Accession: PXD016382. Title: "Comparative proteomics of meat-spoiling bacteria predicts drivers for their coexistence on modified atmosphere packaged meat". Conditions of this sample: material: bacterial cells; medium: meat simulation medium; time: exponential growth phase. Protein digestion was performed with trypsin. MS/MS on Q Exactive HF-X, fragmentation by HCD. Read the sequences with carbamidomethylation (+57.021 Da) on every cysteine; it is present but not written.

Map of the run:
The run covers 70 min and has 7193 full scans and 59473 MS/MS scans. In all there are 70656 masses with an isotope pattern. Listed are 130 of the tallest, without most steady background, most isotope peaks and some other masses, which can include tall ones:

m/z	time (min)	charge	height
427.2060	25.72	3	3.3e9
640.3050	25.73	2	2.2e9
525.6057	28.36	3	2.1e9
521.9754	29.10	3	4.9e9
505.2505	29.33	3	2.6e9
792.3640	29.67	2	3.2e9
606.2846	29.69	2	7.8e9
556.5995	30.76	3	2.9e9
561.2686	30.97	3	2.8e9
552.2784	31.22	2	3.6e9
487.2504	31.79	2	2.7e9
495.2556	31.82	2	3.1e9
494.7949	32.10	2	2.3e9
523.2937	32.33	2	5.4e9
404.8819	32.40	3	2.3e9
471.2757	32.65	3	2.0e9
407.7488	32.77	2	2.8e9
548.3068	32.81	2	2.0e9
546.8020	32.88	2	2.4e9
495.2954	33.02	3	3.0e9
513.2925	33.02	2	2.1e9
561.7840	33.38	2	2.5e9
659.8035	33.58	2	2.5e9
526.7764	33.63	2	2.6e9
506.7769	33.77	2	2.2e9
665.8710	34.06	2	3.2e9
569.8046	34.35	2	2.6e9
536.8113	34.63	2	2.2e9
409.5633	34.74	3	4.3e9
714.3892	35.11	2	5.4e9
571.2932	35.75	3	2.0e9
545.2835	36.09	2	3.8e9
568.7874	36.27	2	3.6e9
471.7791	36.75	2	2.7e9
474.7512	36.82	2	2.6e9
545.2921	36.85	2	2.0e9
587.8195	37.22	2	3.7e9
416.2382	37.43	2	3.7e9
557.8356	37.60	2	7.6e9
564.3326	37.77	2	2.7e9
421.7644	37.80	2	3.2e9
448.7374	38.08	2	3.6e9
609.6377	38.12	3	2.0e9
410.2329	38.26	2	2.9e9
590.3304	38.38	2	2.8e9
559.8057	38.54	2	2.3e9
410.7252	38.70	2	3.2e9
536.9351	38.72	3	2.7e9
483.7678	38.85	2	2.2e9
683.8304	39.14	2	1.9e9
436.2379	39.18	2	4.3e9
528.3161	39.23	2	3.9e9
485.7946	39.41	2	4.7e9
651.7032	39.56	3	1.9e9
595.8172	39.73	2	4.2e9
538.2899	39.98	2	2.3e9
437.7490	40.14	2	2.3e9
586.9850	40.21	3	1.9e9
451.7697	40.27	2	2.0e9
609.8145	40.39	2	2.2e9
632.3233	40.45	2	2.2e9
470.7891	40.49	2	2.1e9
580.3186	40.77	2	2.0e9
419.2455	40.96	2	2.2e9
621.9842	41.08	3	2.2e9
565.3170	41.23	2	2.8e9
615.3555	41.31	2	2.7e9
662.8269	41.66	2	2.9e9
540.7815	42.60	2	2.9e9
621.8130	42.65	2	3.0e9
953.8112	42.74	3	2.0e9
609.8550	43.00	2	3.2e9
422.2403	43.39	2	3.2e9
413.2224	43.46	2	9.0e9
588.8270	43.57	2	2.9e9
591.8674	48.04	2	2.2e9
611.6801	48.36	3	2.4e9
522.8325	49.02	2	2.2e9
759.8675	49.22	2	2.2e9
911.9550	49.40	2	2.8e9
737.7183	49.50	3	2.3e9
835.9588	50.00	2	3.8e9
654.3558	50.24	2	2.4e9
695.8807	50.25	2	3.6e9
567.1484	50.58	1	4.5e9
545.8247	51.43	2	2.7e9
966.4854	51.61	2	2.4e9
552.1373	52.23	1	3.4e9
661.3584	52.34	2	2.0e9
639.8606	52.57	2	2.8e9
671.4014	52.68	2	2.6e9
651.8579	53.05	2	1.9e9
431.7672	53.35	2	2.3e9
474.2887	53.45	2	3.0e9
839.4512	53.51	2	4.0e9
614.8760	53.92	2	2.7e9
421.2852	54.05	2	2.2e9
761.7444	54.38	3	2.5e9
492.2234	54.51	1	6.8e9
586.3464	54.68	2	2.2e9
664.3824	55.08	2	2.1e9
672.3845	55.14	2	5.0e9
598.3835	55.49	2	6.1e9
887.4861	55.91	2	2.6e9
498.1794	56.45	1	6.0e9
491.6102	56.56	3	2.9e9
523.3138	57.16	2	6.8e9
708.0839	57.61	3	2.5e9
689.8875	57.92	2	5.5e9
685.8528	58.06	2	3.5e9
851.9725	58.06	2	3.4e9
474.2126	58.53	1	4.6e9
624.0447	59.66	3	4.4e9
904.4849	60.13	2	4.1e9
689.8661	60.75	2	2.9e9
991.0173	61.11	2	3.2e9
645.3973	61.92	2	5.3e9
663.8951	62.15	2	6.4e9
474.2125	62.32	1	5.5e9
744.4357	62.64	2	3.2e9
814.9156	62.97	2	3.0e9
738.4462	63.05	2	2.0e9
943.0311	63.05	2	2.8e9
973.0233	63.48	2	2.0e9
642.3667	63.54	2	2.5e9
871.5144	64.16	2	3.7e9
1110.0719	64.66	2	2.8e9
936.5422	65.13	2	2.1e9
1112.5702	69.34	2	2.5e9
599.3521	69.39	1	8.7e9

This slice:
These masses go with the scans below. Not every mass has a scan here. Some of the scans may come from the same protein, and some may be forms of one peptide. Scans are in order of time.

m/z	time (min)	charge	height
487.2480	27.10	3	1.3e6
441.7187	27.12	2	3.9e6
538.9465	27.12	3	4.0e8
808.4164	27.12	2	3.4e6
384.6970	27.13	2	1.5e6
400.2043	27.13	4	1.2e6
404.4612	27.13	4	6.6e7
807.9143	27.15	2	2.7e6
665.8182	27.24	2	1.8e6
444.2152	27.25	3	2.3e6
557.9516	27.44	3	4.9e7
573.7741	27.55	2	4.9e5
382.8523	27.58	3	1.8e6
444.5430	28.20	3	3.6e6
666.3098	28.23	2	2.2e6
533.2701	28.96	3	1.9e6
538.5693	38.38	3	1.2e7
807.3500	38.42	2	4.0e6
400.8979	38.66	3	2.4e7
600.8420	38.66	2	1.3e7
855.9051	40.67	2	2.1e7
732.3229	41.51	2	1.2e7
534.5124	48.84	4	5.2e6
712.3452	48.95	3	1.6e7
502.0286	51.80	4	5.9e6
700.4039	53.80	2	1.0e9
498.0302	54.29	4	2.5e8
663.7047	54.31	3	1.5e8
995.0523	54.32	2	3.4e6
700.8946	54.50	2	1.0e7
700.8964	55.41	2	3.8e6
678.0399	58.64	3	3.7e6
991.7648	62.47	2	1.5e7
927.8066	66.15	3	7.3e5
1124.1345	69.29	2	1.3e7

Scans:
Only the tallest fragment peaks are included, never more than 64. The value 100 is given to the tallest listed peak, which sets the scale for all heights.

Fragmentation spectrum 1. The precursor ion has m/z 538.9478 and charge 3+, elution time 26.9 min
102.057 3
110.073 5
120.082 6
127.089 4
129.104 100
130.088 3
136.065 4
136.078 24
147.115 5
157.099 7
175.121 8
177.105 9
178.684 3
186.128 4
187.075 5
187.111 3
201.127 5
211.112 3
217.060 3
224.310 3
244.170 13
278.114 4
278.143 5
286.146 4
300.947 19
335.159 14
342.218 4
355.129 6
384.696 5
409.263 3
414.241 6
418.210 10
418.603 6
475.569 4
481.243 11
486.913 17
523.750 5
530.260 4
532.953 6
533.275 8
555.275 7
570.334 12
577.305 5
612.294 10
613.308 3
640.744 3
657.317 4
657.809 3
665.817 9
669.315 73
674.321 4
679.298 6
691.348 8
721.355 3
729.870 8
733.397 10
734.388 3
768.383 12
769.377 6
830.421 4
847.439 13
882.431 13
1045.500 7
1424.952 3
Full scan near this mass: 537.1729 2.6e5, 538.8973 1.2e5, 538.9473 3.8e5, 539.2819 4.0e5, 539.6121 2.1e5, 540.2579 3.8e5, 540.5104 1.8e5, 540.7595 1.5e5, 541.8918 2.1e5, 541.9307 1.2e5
Likeliest peptide: GVKGEVYNVGGHNER
Match probability: 0.99
Peaks accounted for: 102.057 = imm(E), 110.073 = imm(H), 129.104 = a2, 136.078 = imm(Y), 157.099 = b2, 175.121 = y1, 187.075 = internal GE, 286.146 = internal GEV, 335.159 = y6++, 342.218 = b4, 384.696 = y7++, 414.241 = internal VKGE, 418.210 = y3, 486.913 = y13+++, 533.275 = precursor-NH3+++, 555.275 = y4, 570.334 = b6, 612.294 = y5, 665.817 = y12++, 669.315 = y6, 721.355 = y13-NH3++, 729.870 = y13++, 733.397 = b7, 768.383 = y7, 830.421 = b8-NH3, 847.439 = b8, 882.431 = y8, 1045.500 = y9

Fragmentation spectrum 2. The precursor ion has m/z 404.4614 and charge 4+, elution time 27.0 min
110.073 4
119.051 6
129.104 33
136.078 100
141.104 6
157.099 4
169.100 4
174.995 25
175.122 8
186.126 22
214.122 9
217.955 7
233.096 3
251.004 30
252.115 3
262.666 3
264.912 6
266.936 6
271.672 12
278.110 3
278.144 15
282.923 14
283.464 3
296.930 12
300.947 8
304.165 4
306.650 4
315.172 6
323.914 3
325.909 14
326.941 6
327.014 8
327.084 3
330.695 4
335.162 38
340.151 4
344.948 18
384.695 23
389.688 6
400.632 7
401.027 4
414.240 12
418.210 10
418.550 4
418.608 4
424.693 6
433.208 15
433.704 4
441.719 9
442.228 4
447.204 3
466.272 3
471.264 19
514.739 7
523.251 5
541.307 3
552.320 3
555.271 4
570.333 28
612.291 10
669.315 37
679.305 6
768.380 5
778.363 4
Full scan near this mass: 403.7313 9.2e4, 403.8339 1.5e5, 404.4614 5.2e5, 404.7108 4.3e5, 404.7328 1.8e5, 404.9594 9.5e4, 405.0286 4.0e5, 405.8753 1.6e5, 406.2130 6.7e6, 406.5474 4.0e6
The same neutral mass as scan 1, at another charge and at about the same time. Recurring here: scan 1's y1, y3, y4, y5, y6, y6++, y7 and y7++.
Likeliest peptide: GVKGEVYNVGGHNER
Match probability: 0.99
Peaks accounted for: 110.073 = imm(H), 129.104 = a2, 136.078 = imm(Y), 157.099 = b2, 175.122 = y1, 186.126 = internal KG, 214.122 = internal NV, 252.115 = internal HN, 304.165 = y2, 306.650 = y5++, 315.172 = internal KGE, 335.162 = y6++, 384.695 = y7++, 414.240 = internal VKGE, 418.210 = y3, 433.208 = y8-NH3++, 441.719 = y8++, 471.264 = b5, 514.739 = y9-NH3++, 523.251 = y9++, 552.320 = b6-H2O, 555.271 = y4, 570.333 = b6, 612.291 = y5, 669.315 = y6, 768.380 = y7

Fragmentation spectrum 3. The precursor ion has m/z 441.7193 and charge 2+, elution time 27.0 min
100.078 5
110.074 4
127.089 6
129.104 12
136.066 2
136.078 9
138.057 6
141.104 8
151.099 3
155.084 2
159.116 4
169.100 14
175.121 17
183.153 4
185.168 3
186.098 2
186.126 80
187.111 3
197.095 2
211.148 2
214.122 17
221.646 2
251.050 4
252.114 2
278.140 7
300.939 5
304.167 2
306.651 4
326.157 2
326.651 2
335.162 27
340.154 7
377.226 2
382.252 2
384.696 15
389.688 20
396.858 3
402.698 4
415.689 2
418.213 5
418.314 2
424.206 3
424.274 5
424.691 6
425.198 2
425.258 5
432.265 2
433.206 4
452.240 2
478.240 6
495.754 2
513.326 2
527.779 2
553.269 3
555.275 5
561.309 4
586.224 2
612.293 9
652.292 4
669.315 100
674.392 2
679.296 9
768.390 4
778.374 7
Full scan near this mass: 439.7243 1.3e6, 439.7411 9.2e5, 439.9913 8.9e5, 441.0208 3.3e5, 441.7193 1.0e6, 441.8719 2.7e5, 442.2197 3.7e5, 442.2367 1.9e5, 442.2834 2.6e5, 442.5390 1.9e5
Against scan 2, this peptide measures about 732.39 Da lighter. The two peak together, so the shorter may have broken off the longer in the ion source. The peaks in common include scan 2's y3, y4, y5, y5++, y6, y6++, y7 and y7++.
Likeliest peptide: NVGGHNER
Match probability: 0.99
Peaks accounted for: 110.074 = imm(H), 175.121 = y1, 186.126 = a2, 197.095 = b2-NH3, 214.122 = b2, 252.114 = internal HN, 278.140 = y4++, 304.167 = y2, 306.651 = y5++, 326.157 = y6-H2O++, 326.651 = y6-NH3++, 335.162 = y6++, 384.696 = y7++, 418.213 = y3, 433.206 = precursor-NH3++, 555.275 = y4, 612.293 = y5, 652.292 = y6-NH3, 669.315 = y6, 768.390 = y7

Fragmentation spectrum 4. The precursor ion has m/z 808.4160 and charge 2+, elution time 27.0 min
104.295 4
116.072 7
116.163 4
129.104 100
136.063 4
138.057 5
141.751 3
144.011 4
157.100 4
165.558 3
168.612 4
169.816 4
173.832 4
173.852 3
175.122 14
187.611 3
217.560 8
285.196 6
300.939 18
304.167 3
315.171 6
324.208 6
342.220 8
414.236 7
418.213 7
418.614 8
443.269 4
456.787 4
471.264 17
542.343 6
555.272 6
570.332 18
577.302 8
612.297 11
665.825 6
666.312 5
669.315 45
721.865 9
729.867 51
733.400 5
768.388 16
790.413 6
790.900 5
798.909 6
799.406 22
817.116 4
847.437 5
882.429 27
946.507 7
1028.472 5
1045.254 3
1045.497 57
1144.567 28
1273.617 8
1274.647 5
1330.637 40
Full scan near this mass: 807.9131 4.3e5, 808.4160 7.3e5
Likeliest peptide: GVKGEVYNVGGHNER picked at isotope +1
Match probability: 0.99
Peaks accounted for: 129.104 = a2, 157.100 = b2, 175.122 = y1, 285.196 = b3, 304.167 = y2, 315.171 = internal KGE, 324.208 = b4-H2O, 342.220 = b4, 418.213 = y3, 443.269 = a5, 471.264 = b5, 555.272 = y4, 570.332 = b6, 612.297 = y5, 665.825 = y12++, 669.315 = y6, 729.867 = y13++, 733.400 = b7, 768.388 = y7, 798.909 = precursor-H2O++, 799.406 = precursor-NH3++, 847.437 = b8, 882.429 = y8, 946.507 = b9, 1028.472 = y9-NH3, 1045.497 = y9, 1144.567 = y10, 1273.617 = y11, 1330.637 = y12

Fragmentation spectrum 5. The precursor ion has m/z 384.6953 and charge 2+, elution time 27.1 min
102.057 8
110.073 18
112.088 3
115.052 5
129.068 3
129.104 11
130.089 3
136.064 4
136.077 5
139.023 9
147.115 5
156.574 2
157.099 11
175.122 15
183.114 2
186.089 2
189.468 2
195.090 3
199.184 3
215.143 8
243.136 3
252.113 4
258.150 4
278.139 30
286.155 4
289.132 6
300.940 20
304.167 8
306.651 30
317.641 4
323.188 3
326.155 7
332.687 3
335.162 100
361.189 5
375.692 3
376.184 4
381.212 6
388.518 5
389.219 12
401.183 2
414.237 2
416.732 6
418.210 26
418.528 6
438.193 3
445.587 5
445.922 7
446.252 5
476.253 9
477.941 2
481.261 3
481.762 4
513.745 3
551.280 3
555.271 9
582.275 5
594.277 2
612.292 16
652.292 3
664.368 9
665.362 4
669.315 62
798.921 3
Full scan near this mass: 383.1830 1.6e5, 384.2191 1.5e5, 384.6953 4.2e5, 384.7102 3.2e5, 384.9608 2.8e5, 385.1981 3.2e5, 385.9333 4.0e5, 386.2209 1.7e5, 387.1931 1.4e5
Compared with scan 3, this peptide measures about 114.05 Da lighter. The two peak together, so the shorter may have broken off the longer in the ion source. The peaks in common include scan 3's y2, y3, y4, y4++, y5, y5++, y6 and y6++.
Likeliest peptide: VGGHNER
Match probability: 0.99
Peaks accounted for: 102.057 = imm(E), 110.073 = imm(H), 112.088 = imm(R-NH3), 115.052 = internal GG, 129.104 = a2, 157.099 = b2, 175.122 = y1, 195.090 = internal GH, 252.113 = internal HN, 278.139 = y4++, 286.155 = y2-H2O, 304.167 = y2, 306.651 = y5++, 326.155 = y6-H2O++, 335.162 = y6++, 375.692 = precursor-H2O++, 376.184 = precursor-NH3++, 401.183 = y3-NH3, 418.210 = y3, 555.271 = y4, 594.277 = y5-H2O, 612.292 = y5, 652.292 = y6-NH3, 669.315 = y6

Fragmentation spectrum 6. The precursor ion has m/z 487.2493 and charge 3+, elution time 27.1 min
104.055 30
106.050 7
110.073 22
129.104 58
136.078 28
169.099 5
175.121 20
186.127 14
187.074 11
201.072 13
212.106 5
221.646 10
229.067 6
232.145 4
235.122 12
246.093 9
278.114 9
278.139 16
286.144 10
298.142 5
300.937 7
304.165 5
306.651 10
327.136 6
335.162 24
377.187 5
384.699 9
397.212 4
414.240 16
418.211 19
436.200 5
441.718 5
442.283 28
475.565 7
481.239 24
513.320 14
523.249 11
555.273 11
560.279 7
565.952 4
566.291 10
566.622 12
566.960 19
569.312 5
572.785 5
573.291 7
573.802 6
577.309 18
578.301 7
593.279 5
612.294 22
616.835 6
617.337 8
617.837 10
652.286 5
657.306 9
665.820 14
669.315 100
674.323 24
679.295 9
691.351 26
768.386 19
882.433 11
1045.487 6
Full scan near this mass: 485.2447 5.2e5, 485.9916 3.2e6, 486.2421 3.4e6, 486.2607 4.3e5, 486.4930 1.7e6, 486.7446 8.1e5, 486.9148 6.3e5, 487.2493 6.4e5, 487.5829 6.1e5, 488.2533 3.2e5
Likeliest peptide: KGEVYNVGGHNER picked at isotope +1
Match probability: 0.99
Peaks accounted for: 110.073 = imm(H), 136.078 = imm(Y), 169.099 = b2-NH3, 175.121 = y1, 186.127 = b2, 187.074 = internal GE, 278.139 = y4++, 286.144 = internal GEV, 298.142 = b3-NH3, 304.165 = y2, 306.651 = y5++, 335.162 = y6++, 377.187 = internal VYN, 384.699 = y7++, 397.212 = b4-NH3, 414.240 = b4, 418.211 = y3, 441.718 = y8++, 481.239 = precursor-NH3+++, 523.249 = y9++, 555.273 = y4, 560.279 = b5-NH3, 572.785 = y10++, 573.291 = y10++ M+1, 577.309 = b5, 612.294 = y5, 652.286 = y6-NH3, 657.306 = y12-NH3++, 665.820 = y12++, 669.315 = y6, 674.323 = b6-NH3, 691.351 = b6, 768.386 = y7, 882.433 = y8, 1045.487 = y9

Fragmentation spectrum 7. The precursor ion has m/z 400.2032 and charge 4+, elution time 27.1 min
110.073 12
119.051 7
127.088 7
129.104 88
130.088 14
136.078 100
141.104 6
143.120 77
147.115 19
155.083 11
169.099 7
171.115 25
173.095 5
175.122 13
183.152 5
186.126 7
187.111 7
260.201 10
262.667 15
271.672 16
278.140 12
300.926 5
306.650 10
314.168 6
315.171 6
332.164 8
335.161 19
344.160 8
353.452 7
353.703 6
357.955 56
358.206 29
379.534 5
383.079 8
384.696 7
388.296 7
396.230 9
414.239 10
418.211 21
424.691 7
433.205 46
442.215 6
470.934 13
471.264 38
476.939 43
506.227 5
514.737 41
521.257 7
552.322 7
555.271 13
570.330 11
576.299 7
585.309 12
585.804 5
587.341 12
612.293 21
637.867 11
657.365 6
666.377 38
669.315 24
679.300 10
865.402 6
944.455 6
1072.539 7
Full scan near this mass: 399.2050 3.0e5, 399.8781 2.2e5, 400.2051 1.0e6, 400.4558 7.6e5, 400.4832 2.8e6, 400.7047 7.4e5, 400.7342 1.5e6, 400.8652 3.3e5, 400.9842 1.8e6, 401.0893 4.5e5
Compared with scan 2, this peptide measures about 17.03 Da lighter. The peaks in common include that scan's y1, y3, y4, y5, y5++, y6, y6++ and y7++. Moved by the same mass, divided by the ion's charge: scan 2's y8++ to 433.205, y9++ to 514.737.
Likeliest peptide: GVKGEVYN(-nh3)VGGHNER
Match probability: 0.75
Not ruled out: another sequence or form, probability 0.25
Peaks accounted for: 110.073 = imm(H), 129.104 = a2, 136.078 = imm(Y), 175.122 = y1, 186.126 = internal KG, 278.140 = y4++, 306.650 = y5++, 315.171 = internal KGE, 335.161 = y6++, 384.696 = y7++, 414.239 = internal VKGE, 418.211 = y3, 424.691 = y8-NH3++, 433.205 = y8++, 471.264 = b5, 506.227 = y9-NH3++, 514.737 = y9++, 552.322 = b6-H2O, 555.271 = y4, 570.330 = b6, 612.293 = y5, 669.315 = y6, 865.402 = y8

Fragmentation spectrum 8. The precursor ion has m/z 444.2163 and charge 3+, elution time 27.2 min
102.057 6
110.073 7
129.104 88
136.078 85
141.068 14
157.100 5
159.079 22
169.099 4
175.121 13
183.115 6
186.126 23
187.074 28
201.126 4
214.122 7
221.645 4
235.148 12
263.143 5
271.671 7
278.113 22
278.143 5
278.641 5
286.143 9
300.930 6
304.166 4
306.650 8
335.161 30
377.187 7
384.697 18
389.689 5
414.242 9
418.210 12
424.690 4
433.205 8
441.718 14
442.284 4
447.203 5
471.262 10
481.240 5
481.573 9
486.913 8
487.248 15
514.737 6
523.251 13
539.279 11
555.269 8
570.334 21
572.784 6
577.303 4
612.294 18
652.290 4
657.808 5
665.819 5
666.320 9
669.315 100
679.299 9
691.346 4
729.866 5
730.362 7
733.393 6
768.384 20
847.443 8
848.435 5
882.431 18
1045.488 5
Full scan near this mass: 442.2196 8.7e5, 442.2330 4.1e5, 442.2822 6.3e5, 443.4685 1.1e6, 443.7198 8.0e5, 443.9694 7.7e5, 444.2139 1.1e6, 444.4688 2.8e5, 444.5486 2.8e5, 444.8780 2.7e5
Against scan 2, this peptide measures about 284.19 Da lighter. Shared peaks include scan 2's y5, y5++, y6, y6++, y7, y7++, y8++ and y9++. Moved by the same mass: scan 2's b5 to 187.074 (b2 here), b6 to 286.143 (b3 here).
Likeliest peptide: GEVYNVGGHNER
Match probability: 0.99
Peaks accounted for: 102.057 = imm(E), 110.073 = imm(H), 129.104 = internal VG-CO, 136.078 = imm(Y), 157.100 = internal VG, 159.079 = a2, 175.121 = y1, 186.126 = internal NV-CO, 187.074 = b2, 214.122 = internal NV, 235.148 = internal VY-CO, 263.143 = internal VY, 286.143 = b3, 304.166 = y2, 306.650 = y5++, 335.161 = y6++, 377.187 = internal VYN, 384.697 = y7++, 418.210 = y3, 433.205 = y8-NH3++, 441.718 = y8++, 514.737 = y9-NH3++, 523.251 = y9++, 555.269 = y4, 572.784 = y10++, 612.294 = y5, 652.290 = y6-NH3, 665.819 = precursor++, 669.315 = y6, 768.384 = y7, 882.431 = y8, 1045.488 = y9

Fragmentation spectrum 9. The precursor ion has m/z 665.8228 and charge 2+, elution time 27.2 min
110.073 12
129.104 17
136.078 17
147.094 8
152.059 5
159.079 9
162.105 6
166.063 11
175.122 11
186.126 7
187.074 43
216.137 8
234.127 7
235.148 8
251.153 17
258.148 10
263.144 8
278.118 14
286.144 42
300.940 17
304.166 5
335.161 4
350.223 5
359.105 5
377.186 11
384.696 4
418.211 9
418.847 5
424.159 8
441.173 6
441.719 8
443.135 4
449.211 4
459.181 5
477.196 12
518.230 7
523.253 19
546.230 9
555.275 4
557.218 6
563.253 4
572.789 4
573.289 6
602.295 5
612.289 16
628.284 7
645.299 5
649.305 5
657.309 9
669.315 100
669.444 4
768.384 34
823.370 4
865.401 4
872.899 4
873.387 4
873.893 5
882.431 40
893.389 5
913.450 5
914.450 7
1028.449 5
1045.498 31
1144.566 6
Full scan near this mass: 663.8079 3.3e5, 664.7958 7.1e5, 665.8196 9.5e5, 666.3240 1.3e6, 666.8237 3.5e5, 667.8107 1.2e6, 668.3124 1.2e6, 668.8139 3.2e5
The same neutral mass as scan 8, in a different charge state and at about the same time. The peaks in common include that scan's y6++, y7, y7++, y8, y8++, y9, y9++ and y10++.
Likeliest peptide: GEVYNVGGHNER
Match probability: 0.99
Peaks accounted for: 110.073 = imm(H), 136.078 = imm(Y), 159.079 = a2, 175.122 = y1, 187.074 = b2, 235.148 = internal VY-CO, 258.148 = a3, 263.144 = internal VY, 278.118 = internal YN, 286.144 = b3, 304.166 = y2, 335.161 = y6++, 377.186 = internal VYN, 384.696 = y7++, 418.211 = y3, 441.719 = y8++, 449.211 = b4, 523.253 = y9++, 546.230 = b5-NH3, 555.275 = y4, 563.253 = b5, 572.789 = y10++, 612.289 = y5, 645.299 = b6-NH3, 657.309 = precursor-NH3++, 669.315 = y6, 768.384 = y7, 865.401 = y8-NH3, 882.431 = y8, 1045.498 = y9, 1144.566 = y10

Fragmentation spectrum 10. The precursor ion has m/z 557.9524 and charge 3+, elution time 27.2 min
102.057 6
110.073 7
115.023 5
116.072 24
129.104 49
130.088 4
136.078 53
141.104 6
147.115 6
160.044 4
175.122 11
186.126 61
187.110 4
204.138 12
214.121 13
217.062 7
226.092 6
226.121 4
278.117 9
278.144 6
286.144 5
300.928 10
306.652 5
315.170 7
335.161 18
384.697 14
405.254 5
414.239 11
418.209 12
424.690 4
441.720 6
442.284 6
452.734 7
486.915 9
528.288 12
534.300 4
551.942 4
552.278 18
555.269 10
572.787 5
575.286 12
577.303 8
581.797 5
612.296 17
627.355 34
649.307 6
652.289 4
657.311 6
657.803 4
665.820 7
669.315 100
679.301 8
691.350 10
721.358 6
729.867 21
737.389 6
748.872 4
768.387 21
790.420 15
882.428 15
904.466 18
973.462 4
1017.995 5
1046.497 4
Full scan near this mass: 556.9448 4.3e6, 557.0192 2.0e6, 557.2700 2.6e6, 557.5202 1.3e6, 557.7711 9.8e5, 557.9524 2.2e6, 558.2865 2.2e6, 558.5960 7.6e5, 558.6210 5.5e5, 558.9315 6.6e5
Against scan 9, the neutral mass is about 341.20 Da heavier. The peaks in common include scan 9's y5, y6, y6++, y7, y7++, y8, y8++ and y10++. Moved by the same mass: scan 9's b2 to 528.288 (b5 here), b3 to 627.355 (b6 here), b4 to 790.420 (b7 here), b5 to 904.466 (b8 here).
Likeliest peptide: GRKGEVYNVGGHNER
Match probability: 0.90
Peaks accounted for: 102.057 = imm(E), 110.073 = imm(H), 136.078 = imm(Y), 175.122 = y1, 186.126 = internal KG, 214.121 = internal NV, 278.117 = internal YN, 278.144 = y4++, 286.144 = internal GEV, 306.652 = y5++, 315.170 = internal KGE, 335.161 = y6++, 384.697 = y7++, 414.239 = internal KGEV, 418.209 = y3, 441.720 = y8++, 452.734 = b8++, 486.915 = y13+++, 528.288 = b5, 551.942 = precursor-H2O+++, 552.278 = precursor-NH3+++, 555.269 = y4, 572.787 = y10++, 612.296 = y5, 627.355 = b6, 652.289 = y6-NH3, 657.311 = y12-NH3++, 665.820 = y12++, 669.315 = y6, 721.358 = y13-NH3++, 729.867 = y13++, 768.387 = y7, 790.420 = b7, 882.428 = y8, 904.466 = b8

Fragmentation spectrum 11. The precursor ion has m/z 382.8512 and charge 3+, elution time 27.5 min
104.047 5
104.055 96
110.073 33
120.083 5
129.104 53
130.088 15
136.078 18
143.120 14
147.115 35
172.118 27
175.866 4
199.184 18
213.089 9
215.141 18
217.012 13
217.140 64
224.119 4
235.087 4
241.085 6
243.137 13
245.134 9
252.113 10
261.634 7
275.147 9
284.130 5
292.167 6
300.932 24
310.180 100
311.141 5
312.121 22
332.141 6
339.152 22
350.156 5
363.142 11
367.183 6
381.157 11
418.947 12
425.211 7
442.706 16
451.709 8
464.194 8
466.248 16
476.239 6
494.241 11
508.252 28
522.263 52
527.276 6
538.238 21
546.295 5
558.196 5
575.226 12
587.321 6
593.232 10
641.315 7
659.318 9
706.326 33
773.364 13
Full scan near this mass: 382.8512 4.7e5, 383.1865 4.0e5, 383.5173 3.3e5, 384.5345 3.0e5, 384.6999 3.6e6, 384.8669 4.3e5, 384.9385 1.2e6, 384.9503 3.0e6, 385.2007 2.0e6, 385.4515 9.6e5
Likeliest peptide: MLENHPDYK
Match probability: 0.99
Peaks accounted for: 104.055 = imm(M), 110.073 = imm(H), 129.104 = y1-H2O, 130.088 = y1-NH3, 136.078 = imm(Y), 147.115 = y1, 213.089 = internal PD, 215.141 = internal LE-CO, 217.140 = a2, 243.137 = internal LE, 245.134 = b2, 252.113 = internal NH, 261.634 = y4++, 292.167 = y2-H2O, 310.180 = y2, 363.142 = internal ENH-H2O, 381.157 = internal ENH, 425.211 = y3, 442.706 = y7-H2O++, 451.709 = y7++, 464.194 = internal NHPD, 494.241 = internal LENH, 508.252 = y8++, 522.263 = y4, 641.315 = y5-H2O, 659.318 = y5, 773.364 = y6

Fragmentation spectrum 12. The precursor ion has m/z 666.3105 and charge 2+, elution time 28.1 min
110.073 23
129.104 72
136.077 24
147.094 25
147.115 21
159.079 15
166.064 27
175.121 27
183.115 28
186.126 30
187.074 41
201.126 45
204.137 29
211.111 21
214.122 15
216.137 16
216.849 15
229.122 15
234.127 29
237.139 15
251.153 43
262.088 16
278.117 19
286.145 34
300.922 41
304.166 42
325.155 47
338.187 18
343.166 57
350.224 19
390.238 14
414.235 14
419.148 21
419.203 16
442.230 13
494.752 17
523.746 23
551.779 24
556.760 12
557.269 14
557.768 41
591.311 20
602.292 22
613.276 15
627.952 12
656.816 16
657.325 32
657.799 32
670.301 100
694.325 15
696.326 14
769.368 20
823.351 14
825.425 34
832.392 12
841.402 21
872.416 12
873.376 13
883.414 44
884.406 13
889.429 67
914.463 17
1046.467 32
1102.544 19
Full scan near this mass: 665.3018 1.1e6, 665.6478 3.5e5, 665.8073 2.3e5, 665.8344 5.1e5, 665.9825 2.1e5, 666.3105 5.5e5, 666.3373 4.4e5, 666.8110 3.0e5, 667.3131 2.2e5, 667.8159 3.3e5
Against scan 9, this peptide measures about 0.98 Da heavier. Shared peaks include scan 9's b2, b3, y1 and y2. Shifted by that mass: scan 9's y5 to 613.276, y6 to 670.301, y7 to 769.368, y8 to 883.414, y9 to 1046.467.
Likeliest peptide: GEVYNVGGHN(deam)ER
Match probability: 0.98
Peaks accounted for: 110.073 = imm(H), 136.077 = imm(Y), 159.079 = a2, 175.121 = y1, 187.074 = b2, 214.122 = internal VGG, 286.145 = b3, 304.166 = y2, 523.746 = y9++, 613.276 = y5, 657.799 = precursor-NH3++, 670.301 = y6, 769.368 = y7, 883.414 = y8, 1046.467 = y9

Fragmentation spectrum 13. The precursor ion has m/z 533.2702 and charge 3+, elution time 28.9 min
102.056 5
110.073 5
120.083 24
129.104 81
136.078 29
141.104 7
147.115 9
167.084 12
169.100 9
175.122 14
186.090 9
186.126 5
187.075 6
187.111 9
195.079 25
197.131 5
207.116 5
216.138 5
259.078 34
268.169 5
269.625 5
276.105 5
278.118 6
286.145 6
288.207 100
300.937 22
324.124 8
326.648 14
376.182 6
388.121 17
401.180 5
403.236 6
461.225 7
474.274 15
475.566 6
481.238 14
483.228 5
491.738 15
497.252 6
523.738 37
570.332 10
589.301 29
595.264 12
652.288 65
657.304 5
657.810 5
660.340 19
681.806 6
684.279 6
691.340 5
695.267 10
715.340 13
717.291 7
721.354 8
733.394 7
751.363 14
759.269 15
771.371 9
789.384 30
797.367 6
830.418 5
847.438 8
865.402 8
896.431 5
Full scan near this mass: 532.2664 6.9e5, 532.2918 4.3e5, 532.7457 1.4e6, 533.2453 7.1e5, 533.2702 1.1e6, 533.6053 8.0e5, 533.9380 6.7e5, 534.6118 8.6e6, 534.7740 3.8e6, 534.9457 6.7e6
Relative to scan 2, this peptide measures about 17.03 Da lighter. Recurring here: that scan's b6 and y1. Shifted by that mass, divided by the ion's charge: that scan's y3 to 401.180, y5 to 595.264, y6 to 652.288, y6++ to 326.648, y7 to 751.363.
Likeliest peptide: GVKGEVYNVGGHN(-nh3)ER
Match probability: 0.70
Not ruled out: another sequence or form, probability 0.30
Peaks accounted for: 102.056 = imm(E), 110.073 = imm(H), 129.104 = a2, 136.078 = imm(Y), 175.122 = y1, 268.169 = b3-NH3, 269.625 = y4++, 286.145 = internal GEV, 326.648 = y6++, 376.182 = y7++, 401.180 = y3, 481.238 = y13+++, 570.332 = b6, 595.264 = y5, 652.288 = y6, 657.304 = y12++, 657.810 = y12++ M+1, 721.354 = y13++, 733.394 = b7, 751.363 = y7, 830.418 = b8-NH3, 847.438 = b8, 865.402 = y8

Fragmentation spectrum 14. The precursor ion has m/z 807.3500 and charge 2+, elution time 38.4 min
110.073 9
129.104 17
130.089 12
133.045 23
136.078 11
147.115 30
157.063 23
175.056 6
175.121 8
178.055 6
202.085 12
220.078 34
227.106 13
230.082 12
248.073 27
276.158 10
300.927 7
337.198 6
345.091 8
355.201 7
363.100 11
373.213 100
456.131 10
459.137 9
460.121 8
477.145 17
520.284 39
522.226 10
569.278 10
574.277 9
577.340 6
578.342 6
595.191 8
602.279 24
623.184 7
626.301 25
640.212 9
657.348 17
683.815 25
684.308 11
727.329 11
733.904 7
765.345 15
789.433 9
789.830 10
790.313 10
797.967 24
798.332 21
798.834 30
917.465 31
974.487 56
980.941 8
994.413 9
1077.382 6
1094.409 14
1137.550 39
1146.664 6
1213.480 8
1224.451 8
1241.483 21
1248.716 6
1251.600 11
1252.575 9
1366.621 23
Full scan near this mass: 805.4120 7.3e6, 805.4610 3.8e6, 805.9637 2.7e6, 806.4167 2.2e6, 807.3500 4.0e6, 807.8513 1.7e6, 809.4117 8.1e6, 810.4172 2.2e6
Likeliest peptide: CSN(deam)NYGPYHFPEK
Match probability: 0.95
Not ruled out: CSNN(deam)YGPYHFPEK, probability 0.05
Localization is not certain.
Fragments explained for the leading candidate: 110.073 = imm(H), 129.104 = y1-H2O, 130.089 = y1-NH3, 133.045 = a1, 136.078 = imm(Y), 147.115 = y1, 202.085 = internal N(deam)N-CO, 220.078 = a2, 227.106 = internal PE, 230.082 = internal N(deam)N, 248.073 = b2, 276.158 = y2, 345.091 = b3-H2O, 355.201 = y3-H2O, 363.100 = b3, 373.213 = y3, 459.137 = b4-H2O, 460.121 = b4-NH3, 477.145 = b4, 520.284 = y4, 569.278 = y9++, 623.184 = b5-NH3, 626.301 = y10++, 640.212 = b5, 657.348 = y5, 683.815 = y11++, 727.329 = y12++, 798.834 = precursor-NH3++, 917.465 = y7, 974.487 = y8, 1077.382 = b9-NH3, 1094.409 = b9, 1137.550 = y9, 1213.480 = a10, 1224.451 = b10-NH3, 1241.483 = b10, 1251.600 = y10, 1366.621 = y11

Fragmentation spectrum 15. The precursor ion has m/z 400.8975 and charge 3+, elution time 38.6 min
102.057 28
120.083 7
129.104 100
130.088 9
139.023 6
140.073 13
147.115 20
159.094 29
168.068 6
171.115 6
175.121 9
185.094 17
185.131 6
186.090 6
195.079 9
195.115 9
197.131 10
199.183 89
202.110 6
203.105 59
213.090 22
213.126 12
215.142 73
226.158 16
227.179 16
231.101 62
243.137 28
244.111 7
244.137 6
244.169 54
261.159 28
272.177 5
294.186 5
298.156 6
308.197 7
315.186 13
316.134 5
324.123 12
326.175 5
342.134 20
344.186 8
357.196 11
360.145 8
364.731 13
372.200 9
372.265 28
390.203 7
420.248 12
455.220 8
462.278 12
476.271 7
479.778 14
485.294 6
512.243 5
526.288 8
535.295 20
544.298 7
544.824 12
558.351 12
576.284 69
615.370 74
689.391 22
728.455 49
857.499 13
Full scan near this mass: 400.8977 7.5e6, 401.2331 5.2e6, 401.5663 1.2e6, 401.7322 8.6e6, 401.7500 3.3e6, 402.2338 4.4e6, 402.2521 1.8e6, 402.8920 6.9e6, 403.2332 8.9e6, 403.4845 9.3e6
Likeliest peptide: LETELGWKPK
Match probability: 0.99
Peaks accounted for: 102.057 = imm(E), 129.104 = y1-H2O, 130.088 = y1-NH3, 147.115 = y1, 159.094 = imm(W), 215.142 = a2, 226.158 = y2-H2O, 243.137 = b2, 244.169 = y2, 326.175 = b3-H2O, 342.134 = internal ETE-H2O, 344.186 = b3, 357.196 = internal LGW, 360.145 = internal ETE, 364.731 = y6++, 372.265 = y3, 420.248 = y7-H2O++, 455.220 = b4-H2O, 479.778 = y8++, 485.294 = internal LGWK, 535.295 = y9-H2O++, 544.298 = y9++, 558.351 = y4, 615.370 = y5, 728.455 = y6, 857.499 = y7

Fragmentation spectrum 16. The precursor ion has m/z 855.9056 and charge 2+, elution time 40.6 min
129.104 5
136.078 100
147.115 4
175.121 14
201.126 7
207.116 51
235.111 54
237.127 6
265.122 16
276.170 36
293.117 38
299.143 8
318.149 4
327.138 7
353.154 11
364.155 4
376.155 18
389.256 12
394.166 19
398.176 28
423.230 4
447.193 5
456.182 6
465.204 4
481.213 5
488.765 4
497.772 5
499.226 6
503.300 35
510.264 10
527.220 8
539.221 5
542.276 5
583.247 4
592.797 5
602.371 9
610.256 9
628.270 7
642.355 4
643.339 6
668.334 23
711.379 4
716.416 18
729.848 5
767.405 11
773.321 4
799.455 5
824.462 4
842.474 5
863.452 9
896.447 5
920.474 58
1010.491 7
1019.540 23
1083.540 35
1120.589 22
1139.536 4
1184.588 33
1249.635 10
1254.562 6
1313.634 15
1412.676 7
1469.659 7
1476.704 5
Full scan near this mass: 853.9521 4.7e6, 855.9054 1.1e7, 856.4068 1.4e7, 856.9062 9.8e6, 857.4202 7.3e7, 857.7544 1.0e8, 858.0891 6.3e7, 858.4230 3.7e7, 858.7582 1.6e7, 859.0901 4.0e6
Likeliest peptide: AYYETYGM(ox)NVNITR
Match probability: 0.99
Peaks accounted for: 136.078 = imm(Y), 175.121 = y1, 207.116 = a2, 235.111 = b2, 237.127 = internal TY-CO, 265.122 = internal TY, 276.170 = y2, 293.117 = internal YE, 299.143 = internal YY-CO, 327.138 = internal YY, 376.155 = internal YET-H2O, 389.256 = y3, 394.166 = internal YET, 398.176 = b3, 456.182 = internal YYE, 499.226 = a4, 503.300 = y4, 527.220 = b4, 542.276 = y9++, 592.797 = y10++, 602.371 = y5, 610.256 = b5-H2O, 628.270 = b5, 716.416 = y6, 729.848 = y12-H2O++, 773.321 = b6-H2O, 799.455 = y7-CH4SO, 863.452 = y7, 920.474 = y8, 1019.540 = y9-CH4SO, 1083.540 = y9, 1120.589 = y10-CH4SO, 1184.588 = y10, 1249.635 = y11-CH4SO, 1313.634 = y11, 1476.704 = y12

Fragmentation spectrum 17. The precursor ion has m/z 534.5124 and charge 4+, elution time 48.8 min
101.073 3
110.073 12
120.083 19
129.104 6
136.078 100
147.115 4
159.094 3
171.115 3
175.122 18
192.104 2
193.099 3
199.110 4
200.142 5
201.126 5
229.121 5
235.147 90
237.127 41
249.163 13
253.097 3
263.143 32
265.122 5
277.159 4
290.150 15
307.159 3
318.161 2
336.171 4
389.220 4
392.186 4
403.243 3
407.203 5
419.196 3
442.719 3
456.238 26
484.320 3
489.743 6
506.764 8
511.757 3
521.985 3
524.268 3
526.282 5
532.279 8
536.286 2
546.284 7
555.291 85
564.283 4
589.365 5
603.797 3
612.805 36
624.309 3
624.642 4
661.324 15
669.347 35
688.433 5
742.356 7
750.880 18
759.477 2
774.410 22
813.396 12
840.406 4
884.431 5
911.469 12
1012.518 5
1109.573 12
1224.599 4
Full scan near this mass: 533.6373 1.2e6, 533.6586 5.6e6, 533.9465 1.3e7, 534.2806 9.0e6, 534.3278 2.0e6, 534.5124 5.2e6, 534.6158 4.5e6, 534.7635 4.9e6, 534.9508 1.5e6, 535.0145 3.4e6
Likeliest peptide: TYNIDHFVNFAAESHVDR
Match probability: 0.99
Peaks accounted for: 110.073 = imm(H), 120.083 = imm(F), 136.078 = imm(Y), 175.122 = y1, 237.127 = a2, 265.122 = b2, 290.150 = y2, 307.159 = y5++, 389.220 = y3, 407.203 = y7++, 442.719 = y8++, 526.282 = y4, 624.309 = y16+++, 624.642 = y16+++ M+1, 742.356 = y6, 813.396 = y7, 884.431 = y8
Likely interfering peptide: VYIDPTHLELEDR, charge 3, m/z 533.95; its peaks: 263.143 = b2, 419.196 = y3, 532.279 = y4, 661.324 = y5, 774.410 = y6, 911.469 = y7, 1012.518 = y8, 1109.573 = y9, 1224.599 = y10

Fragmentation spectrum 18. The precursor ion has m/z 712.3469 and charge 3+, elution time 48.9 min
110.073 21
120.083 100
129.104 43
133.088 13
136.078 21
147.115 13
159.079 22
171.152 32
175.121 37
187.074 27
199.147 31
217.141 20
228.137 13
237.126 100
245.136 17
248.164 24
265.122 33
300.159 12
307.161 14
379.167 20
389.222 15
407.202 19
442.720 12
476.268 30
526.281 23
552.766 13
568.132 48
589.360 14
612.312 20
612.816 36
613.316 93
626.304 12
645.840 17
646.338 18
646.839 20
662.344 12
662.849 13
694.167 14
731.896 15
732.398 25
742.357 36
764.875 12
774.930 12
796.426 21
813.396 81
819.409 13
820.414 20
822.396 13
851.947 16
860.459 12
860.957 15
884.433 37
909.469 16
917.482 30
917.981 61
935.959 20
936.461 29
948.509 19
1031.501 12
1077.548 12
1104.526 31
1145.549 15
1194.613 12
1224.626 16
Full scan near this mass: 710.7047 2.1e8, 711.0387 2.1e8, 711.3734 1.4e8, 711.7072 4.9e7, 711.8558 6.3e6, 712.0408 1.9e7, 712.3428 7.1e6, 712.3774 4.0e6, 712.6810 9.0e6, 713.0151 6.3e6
The same neutral mass as scan 17, at another charge and at about the same time. The peaks in common include that scan's y3, y4, y5++, y6, y7, y7++, y8 and y8++.
Likeliest peptide: TYNIDHFVNFAAESHVDR
Match probability: 0.99
Peaks accounted for: 110.073 = imm(H), 120.083 = imm(F), 136.078 = imm(Y), 175.121 = y1, 228.137 = internal NI, 237.126 = a2, 265.122 = b2, 307.161 = y5++, 379.167 = b3, 389.222 = y3, 407.202 = y7++, 442.720 = y8++, 526.281 = y4, 552.766 = b9++, 613.316 = y5, 626.304 = b10++, 742.357 = y6, 764.875 = y13++, 813.396 = y7, 822.396 = y14++, 884.433 = y8, 935.959 = y16++, 936.461 = y16++ M+1, 1031.501 = y9, 1104.526 = b9, 1145.549 = y10

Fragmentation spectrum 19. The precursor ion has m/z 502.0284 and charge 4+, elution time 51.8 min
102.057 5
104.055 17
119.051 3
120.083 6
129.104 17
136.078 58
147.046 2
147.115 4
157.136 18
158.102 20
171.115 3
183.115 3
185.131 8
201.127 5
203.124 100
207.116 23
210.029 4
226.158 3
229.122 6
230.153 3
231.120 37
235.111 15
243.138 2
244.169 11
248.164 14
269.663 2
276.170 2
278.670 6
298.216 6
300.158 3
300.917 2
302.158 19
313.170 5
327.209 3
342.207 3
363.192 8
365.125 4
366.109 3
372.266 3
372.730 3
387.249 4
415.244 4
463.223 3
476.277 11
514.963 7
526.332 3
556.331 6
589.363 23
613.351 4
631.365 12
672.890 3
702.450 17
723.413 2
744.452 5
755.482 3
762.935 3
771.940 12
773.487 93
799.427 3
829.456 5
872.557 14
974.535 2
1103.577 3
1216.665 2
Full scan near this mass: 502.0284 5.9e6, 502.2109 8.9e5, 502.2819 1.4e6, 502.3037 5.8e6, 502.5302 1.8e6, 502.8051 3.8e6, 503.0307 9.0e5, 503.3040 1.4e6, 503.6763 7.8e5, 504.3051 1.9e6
Relative to scan 15, this peptide measures about 804.41 Da heavier. Recurring here: that scan's y1, y2 and y3.
Likeliest peptide: YAIDPTKLETELGW(ox)KPK
Match probability: 0.75
Not ruled out: another sequence or form, probability 0.25
Peaks accounted for: 102.057 = imm(E), 129.104 = y1-H2O, 136.078 = imm(Y), 147.115 = y1, 207.116 = a2, 226.158 = y2-H2O, 235.111 = b2, 244.169 = y2, 300.158 = internal AID, 327.209 = internal PTK, 372.266 = y3, 372.730 = y6++, 463.223 = b4, 514.963 = y13+++, 556.331 = y4-H2O, 631.365 = y5, 672.890 = y11++, 723.413 = y12++, 744.452 = y6, 762.935 = y13-H2O++, 771.940 = y13++, 829.456 = y14++, 974.535 = y8, 1103.577 = y9, 1216.665 = y10

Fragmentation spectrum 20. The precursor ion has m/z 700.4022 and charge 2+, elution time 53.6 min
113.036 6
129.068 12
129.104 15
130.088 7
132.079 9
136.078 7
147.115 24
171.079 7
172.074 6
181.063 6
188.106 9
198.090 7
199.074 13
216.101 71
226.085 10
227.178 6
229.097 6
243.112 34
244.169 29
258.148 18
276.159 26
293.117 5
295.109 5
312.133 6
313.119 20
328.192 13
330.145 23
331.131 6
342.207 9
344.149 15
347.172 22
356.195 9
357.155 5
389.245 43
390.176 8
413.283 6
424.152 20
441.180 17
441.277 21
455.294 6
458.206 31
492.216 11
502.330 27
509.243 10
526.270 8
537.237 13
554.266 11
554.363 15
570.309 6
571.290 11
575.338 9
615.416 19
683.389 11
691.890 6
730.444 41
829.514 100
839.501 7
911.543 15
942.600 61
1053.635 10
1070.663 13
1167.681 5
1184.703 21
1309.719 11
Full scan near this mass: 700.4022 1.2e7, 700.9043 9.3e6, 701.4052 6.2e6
Likeliest peptide: TNNQIVDIIIEK
Match probability: 0.99
Peaks accounted for: 129.104 = y1-H2O, 130.088 = y1-NH3, 147.115 = y1, 188.106 = a2, 198.090 = b2-H2O, 199.074 = b2-NH3, 216.101 = b2, 227.178 = internal II, 229.097 = internal NN, 243.112 = internal NQ, 258.148 = y2-H2O, 276.159 = y2, 312.133 = b3-H2O, 313.119 = b3-NH3, 328.192 = internal IVD, 330.145 = b3, 342.207 = internal DII, 356.195 = internal NQI, 357.155 = internal NNQ, 389.245 = y3, 441.180 = b4-NH3, 441.277 = internal IVDI, 455.294 = internal DIII, 458.206 = b4, 502.330 = y4, 554.266 = b5-NH3, 571.290 = b5, 615.416 = y5, 691.890 = precursor-NH3++, 730.444 = y6, 829.514 = y7, 942.600 = y8, 1053.635 = y9-NH3, 1070.663 = y9, 1167.681 = y10-NH3, 1184.703 = y10

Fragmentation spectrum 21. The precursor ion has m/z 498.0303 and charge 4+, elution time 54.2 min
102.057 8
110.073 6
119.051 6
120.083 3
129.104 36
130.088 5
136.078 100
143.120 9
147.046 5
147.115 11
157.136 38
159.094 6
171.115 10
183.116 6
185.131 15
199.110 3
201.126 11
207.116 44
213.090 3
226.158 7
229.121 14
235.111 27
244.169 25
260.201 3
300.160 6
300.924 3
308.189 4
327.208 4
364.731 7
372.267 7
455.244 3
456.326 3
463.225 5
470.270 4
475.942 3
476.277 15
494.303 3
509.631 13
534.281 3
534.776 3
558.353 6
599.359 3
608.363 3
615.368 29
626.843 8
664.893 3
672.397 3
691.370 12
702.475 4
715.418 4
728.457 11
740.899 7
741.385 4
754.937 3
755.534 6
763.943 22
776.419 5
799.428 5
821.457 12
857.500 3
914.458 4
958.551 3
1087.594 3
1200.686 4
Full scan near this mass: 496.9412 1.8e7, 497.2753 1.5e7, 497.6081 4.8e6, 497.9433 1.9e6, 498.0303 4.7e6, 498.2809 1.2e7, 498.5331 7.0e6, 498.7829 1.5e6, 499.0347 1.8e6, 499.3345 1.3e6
Against scan 15, this peptide measures about 788.42 Da heavier. Shared peaks include scan 15's y1, y2, y3, y4, y5, y6, y6++ and y7.
Likeliest peptide: YAIDPTKLETELGWKPK
Match probability: 0.99
Peaks accounted for: 102.057 = imm(E), 129.104 = y1-H2O, 130.088 = y1-NH3, 136.078 = imm(Y), 143.120 = internal LG-CO, 147.115 = y1, 157.136 = internal AI-CO, 159.094 = imm(W), 171.115 = internal LG, 185.131 = internal AI, 199.110 = internal PT, 201.126 = internal ID-CO, 207.116 = a2, 213.090 = internal DP, 226.158 = y2-H2O, 229.121 = internal ID, 235.111 = b2, 244.169 = y2, 300.160 = internal AID, 308.189 = y5++, 327.208 = internal PTK, 364.731 = y6++, 372.267 = y3, 463.225 = b4, 509.631 = y13+++, 558.353 = y4, 615.368 = y5, 664.893 = y11++, 715.418 = y12++, 728.457 = y6, 754.937 = y13-H2O++, 763.943 = y13++, 821.457 = y14++, 857.500 = y7, 958.551 = y8, 1087.594 = y9, 1200.686 = y10

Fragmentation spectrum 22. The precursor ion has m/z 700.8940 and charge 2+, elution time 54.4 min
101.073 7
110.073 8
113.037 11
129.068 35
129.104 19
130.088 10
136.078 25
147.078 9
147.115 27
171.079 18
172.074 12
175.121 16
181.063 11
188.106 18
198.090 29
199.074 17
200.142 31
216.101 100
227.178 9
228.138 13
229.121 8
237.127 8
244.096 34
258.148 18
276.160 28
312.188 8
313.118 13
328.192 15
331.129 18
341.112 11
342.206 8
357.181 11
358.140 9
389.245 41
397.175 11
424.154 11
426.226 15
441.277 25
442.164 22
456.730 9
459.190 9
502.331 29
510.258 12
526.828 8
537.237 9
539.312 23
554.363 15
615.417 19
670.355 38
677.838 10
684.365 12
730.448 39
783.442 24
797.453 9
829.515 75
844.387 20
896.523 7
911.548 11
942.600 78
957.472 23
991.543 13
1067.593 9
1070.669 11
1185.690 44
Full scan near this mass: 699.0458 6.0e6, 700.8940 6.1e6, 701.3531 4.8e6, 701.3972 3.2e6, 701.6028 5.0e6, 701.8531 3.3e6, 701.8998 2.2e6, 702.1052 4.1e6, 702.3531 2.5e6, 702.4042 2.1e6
Against scan 20, the neutral mass is about 0.98 Da heavier. The peaks in common include scan 20's y2, y3, y4, y5, y6, y7, y8 and y9. Moved by the same mass: that scan's b3 to 331.129, b4 to 459.190, y10 to 1185.690.
Likeliest peptide: TNN(deam)QIVDIIIEK
Match probability: 0.99
Peaks accounted for: 101.073 = imm(Q), 129.104 = y1-H2O, 130.088 = y1-NH3, 147.115 = y1, 188.106 = a2, 198.090 = b2-H2O, 199.074 = b2-NH3, 216.101 = b2, 227.178 = internal II, 229.121 = internal DI, 244.096 = internal N(deam)Q, 258.148 = y2-H2O, 276.160 = y2, 313.118 = b3-H2O, 328.192 = internal IVD, 331.129 = b3, 342.206 = internal DII, 357.181 = internal N(deam)QI, 358.140 = internal NN(deam)Q, 389.245 = y3, 441.277 = internal IVDI, 442.164 = b4-NH3, 459.190 = b4, 502.331 = y4, 526.828 = y9-H2O++, 615.417 = y5, 730.448 = y6, 829.515 = y7, 942.600 = y8, 1070.669 = y9, 1185.690 = y10

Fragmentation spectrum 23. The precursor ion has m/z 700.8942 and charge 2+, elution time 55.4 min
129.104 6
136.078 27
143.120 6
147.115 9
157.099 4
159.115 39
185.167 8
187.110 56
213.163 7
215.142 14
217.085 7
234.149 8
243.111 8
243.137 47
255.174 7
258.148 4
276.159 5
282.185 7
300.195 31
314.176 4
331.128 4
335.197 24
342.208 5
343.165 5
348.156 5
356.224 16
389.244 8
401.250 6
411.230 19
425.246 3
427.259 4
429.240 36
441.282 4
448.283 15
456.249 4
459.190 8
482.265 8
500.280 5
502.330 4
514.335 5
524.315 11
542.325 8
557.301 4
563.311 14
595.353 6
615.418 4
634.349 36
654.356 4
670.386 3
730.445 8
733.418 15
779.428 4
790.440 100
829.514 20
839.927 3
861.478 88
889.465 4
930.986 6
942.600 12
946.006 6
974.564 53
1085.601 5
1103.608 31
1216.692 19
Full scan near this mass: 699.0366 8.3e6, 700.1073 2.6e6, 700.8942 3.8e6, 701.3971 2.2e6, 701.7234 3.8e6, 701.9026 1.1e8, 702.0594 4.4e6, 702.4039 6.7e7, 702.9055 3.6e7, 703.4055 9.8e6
Same precursor as scan 22. A modification may sit on another residue here, which would move the fragments between the two sites. Recurring here: scan 22's y1, y2, y3, y4, y5, y6, y7 and y8.
Likeliest peptide: TN(deam)NQIVDIIIEK
Match probability: 0.90
Peaks accounted for: 129.104 = y1-H2O, 147.115 = y1, 217.085 = b2, 258.148 = y2-H2O, 276.159 = y2, 331.128 = b3, 389.244 = y3, 459.190 = b4, 502.330 = y4, 615.418 = y5, 730.445 = y6, 829.514 = y7, 942.600 = y8

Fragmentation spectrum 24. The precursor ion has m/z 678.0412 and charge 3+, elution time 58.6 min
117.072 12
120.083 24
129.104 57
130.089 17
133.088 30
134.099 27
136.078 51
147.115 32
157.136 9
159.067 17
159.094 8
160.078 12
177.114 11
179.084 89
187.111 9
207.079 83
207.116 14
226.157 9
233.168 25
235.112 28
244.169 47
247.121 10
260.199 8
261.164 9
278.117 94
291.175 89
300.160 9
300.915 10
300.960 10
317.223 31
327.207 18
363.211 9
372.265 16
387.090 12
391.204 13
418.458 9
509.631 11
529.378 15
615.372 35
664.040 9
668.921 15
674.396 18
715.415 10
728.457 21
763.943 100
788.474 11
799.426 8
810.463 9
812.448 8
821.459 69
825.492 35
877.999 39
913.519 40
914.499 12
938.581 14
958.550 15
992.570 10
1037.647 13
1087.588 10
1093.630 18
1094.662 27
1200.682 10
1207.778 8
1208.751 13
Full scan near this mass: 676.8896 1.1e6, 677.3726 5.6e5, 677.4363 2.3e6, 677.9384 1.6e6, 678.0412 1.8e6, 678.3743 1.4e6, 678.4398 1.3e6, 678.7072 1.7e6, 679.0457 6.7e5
Against scan 21, the neutral mass is about 43.01 Da heavier. Shared peaks include scan 21's y5, y6, y8, y9, y10, y12++, y13++ and y14++. Shifted by that mass: that scan's b2 to 278.117.
Likeliest peptide: (carb)-YAIDPTKLETELGWKPK
Match probability: 0.85
Not ruled out: another sequence or form, probability 0.15
Peaks accounted for: 129.104 = y1-H2O, 130.089 = y1-NH3, 136.078 = imm(Y), 147.115 = y1, 159.094 = imm(W), 179.084 = a1, 207.079 = b1, 226.157 = y2-H2O, 244.169 = y2, 278.117 = b2, 300.160 = internal AID, 327.207 = internal PTK, 363.211 = a3, 372.265 = y3, 391.204 = b3, 615.372 = y5, 715.415 = y12++, 728.457 = y6, 763.943 = y13++, 812.448 = y14-H2O++, 821.459 = y14++, 877.999 = y15++, 913.519 = y16++, 958.550 = y8, 1087.588 = y9, 1200.682 = y10

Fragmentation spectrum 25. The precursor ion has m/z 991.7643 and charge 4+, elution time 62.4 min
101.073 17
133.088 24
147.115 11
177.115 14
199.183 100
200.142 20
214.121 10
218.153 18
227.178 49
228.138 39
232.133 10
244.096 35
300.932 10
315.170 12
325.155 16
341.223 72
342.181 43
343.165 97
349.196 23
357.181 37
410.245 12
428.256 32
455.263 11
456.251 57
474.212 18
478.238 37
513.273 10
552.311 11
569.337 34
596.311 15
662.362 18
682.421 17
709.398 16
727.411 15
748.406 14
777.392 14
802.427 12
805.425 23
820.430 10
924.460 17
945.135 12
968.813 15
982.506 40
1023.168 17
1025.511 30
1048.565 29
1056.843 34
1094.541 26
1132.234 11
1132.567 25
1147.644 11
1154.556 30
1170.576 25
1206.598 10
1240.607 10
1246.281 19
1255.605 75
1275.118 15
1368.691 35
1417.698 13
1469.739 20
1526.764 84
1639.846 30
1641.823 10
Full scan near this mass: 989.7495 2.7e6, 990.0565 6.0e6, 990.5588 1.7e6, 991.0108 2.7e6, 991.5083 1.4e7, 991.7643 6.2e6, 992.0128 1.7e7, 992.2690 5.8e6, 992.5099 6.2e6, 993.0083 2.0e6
Likeliest peptide: IINLDLLTYAGNIHNLDDVMDNPNHVFVQGNITNR picked at isotope +1
Match probability: 0.60
Not ruled out: IINLDLLTYAGN(deam)IHNLDDVMDNPNHVFVQGNITNR, probability 0.25
The extra dalton could be deamidation or an isotope peak.
Fragments explained for the leading candidate: 101.073 = imm(Q), 199.183 = a2, 227.178 = b2, 341.223 = b3, 343.165 = internal NLD, 456.251 = internal INLD, 552.311 = b5-NH3, 569.337 = b5, 682.421 = b6, 748.406 = y13++, 802.427 = y7, 805.425 = y14++, 945.135 = y25+++, 968.813 = y26+++, 1023.168 = y27+++, 1048.565 = y9, 1056.843 = y28+++, 1094.541 = y29+++, 1132.234 = y30+++, 1132.567 = y30+++ M+1, 1147.644 = y10, 1170.576 = y31+++, 1206.598 = y21++, 1246.281 = y33+++, 1275.118 = y22++

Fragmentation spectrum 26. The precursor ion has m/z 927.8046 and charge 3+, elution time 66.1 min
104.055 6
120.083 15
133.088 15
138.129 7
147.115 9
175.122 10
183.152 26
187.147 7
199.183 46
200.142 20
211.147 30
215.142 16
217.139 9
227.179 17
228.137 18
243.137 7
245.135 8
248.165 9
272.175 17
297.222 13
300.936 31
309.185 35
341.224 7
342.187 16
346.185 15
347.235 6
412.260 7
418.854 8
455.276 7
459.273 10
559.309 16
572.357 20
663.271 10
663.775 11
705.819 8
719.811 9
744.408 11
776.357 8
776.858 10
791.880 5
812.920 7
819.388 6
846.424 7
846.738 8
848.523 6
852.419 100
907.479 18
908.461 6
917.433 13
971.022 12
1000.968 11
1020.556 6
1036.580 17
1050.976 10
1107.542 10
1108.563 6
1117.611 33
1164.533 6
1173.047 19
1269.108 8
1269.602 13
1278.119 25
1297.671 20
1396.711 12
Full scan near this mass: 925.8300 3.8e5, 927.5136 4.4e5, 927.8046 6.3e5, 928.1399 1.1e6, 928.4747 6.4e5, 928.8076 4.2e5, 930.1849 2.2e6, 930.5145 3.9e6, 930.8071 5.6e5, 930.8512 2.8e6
Likeliest peptide: no reliable match

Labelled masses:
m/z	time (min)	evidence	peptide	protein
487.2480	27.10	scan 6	KGEVYNVGGHNER picked at isotope +1	rfbB
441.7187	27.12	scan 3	NVGGHNER	rfbB
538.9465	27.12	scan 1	GVKGEVYNVGGHNER	rfbB
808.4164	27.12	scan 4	GVKGEVYNVGGHNER picked at isotope +1	rfbB
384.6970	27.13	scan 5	VGGHNER	rfbB
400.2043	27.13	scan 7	GVKGEVYN(-nh3)VGGHNER (uncertain)	rfbB, if the peptide is right
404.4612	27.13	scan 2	GVKGEVYNVGGHNER	rfbB
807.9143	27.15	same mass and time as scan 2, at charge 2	GVKGEVYNVGGHNER	rfbB
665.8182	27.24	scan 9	GEVYNVGGHNER	rfbB
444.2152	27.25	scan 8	GEVYNVGGHNER	rfbB
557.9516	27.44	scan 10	GRKGEVYNVGGHNER	a variant or close relative of rfbB
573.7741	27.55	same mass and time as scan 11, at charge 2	MLENHPDYK	rfbB
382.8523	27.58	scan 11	MLENHPDYK	rfbB
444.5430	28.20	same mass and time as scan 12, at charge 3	GEVYNVGGHN(deam)ER	rfbB
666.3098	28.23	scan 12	GEVYNVGGHN(deam)ER	rfbB
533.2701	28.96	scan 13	GVKGEVYNVGGHN(-nh3)ER (uncertain)	rfbB, if the peptide is right
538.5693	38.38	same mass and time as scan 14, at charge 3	CSN(deam)NYGPYHFPEK (site uncertain)	rfbB
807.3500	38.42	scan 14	CSN(deam)NYGPYHFPEK (site uncertain)	rfbB
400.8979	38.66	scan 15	LETELGWKPK	rfbB
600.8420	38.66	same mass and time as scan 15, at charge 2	LETELGWKPK	rfbB
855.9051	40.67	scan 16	AYYETYGM(ox)NVNITR	rfbB
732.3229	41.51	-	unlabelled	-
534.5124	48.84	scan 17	TYNIDHFVNFAAESHVDR	rfbB
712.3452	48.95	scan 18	TYNIDHFVNFAAESHVDR	rfbB
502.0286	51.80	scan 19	YAIDPTKLETELGW(ox)KPK (uncertain)	rfbB, if the peptide is right
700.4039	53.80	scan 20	TNNQIVDIIIEK	rfbB
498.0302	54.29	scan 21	YAIDPTKLETELGWKPK	rfbB
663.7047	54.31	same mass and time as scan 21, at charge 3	YAIDPTKLETELGWKPK	rfbB
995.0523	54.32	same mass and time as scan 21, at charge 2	YAIDPTKLETELGWKPK	rfbB
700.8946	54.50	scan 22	TNN(deam)QIVDIIIEK	rfbB
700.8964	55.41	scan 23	TN(deam)NQIVDIIIEK	rfbB
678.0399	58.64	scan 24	(carb)-YAIDPTKLETELGWKPK	rfbB
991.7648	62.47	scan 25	IINLDLLTYAGNIHNLDDVMDNPNHVFVQGNITNR picked at isotope +1 (uncertain)	rfbB
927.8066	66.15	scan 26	unlabelled	-
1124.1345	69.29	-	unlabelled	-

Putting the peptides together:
- Scans 1, 2, 3, 4, 5, 6, 8, 9, 10, 11, 12, 14, 15, 16, 17, 18, 20, 21, 22, 23, 24 and 25: 14 peptides of dTDP-glucose 4,6-dehydratase (rfbB, A0A4R9CNZ2) or of its close relatives. Scans 7, 13 and 19 may belong here too.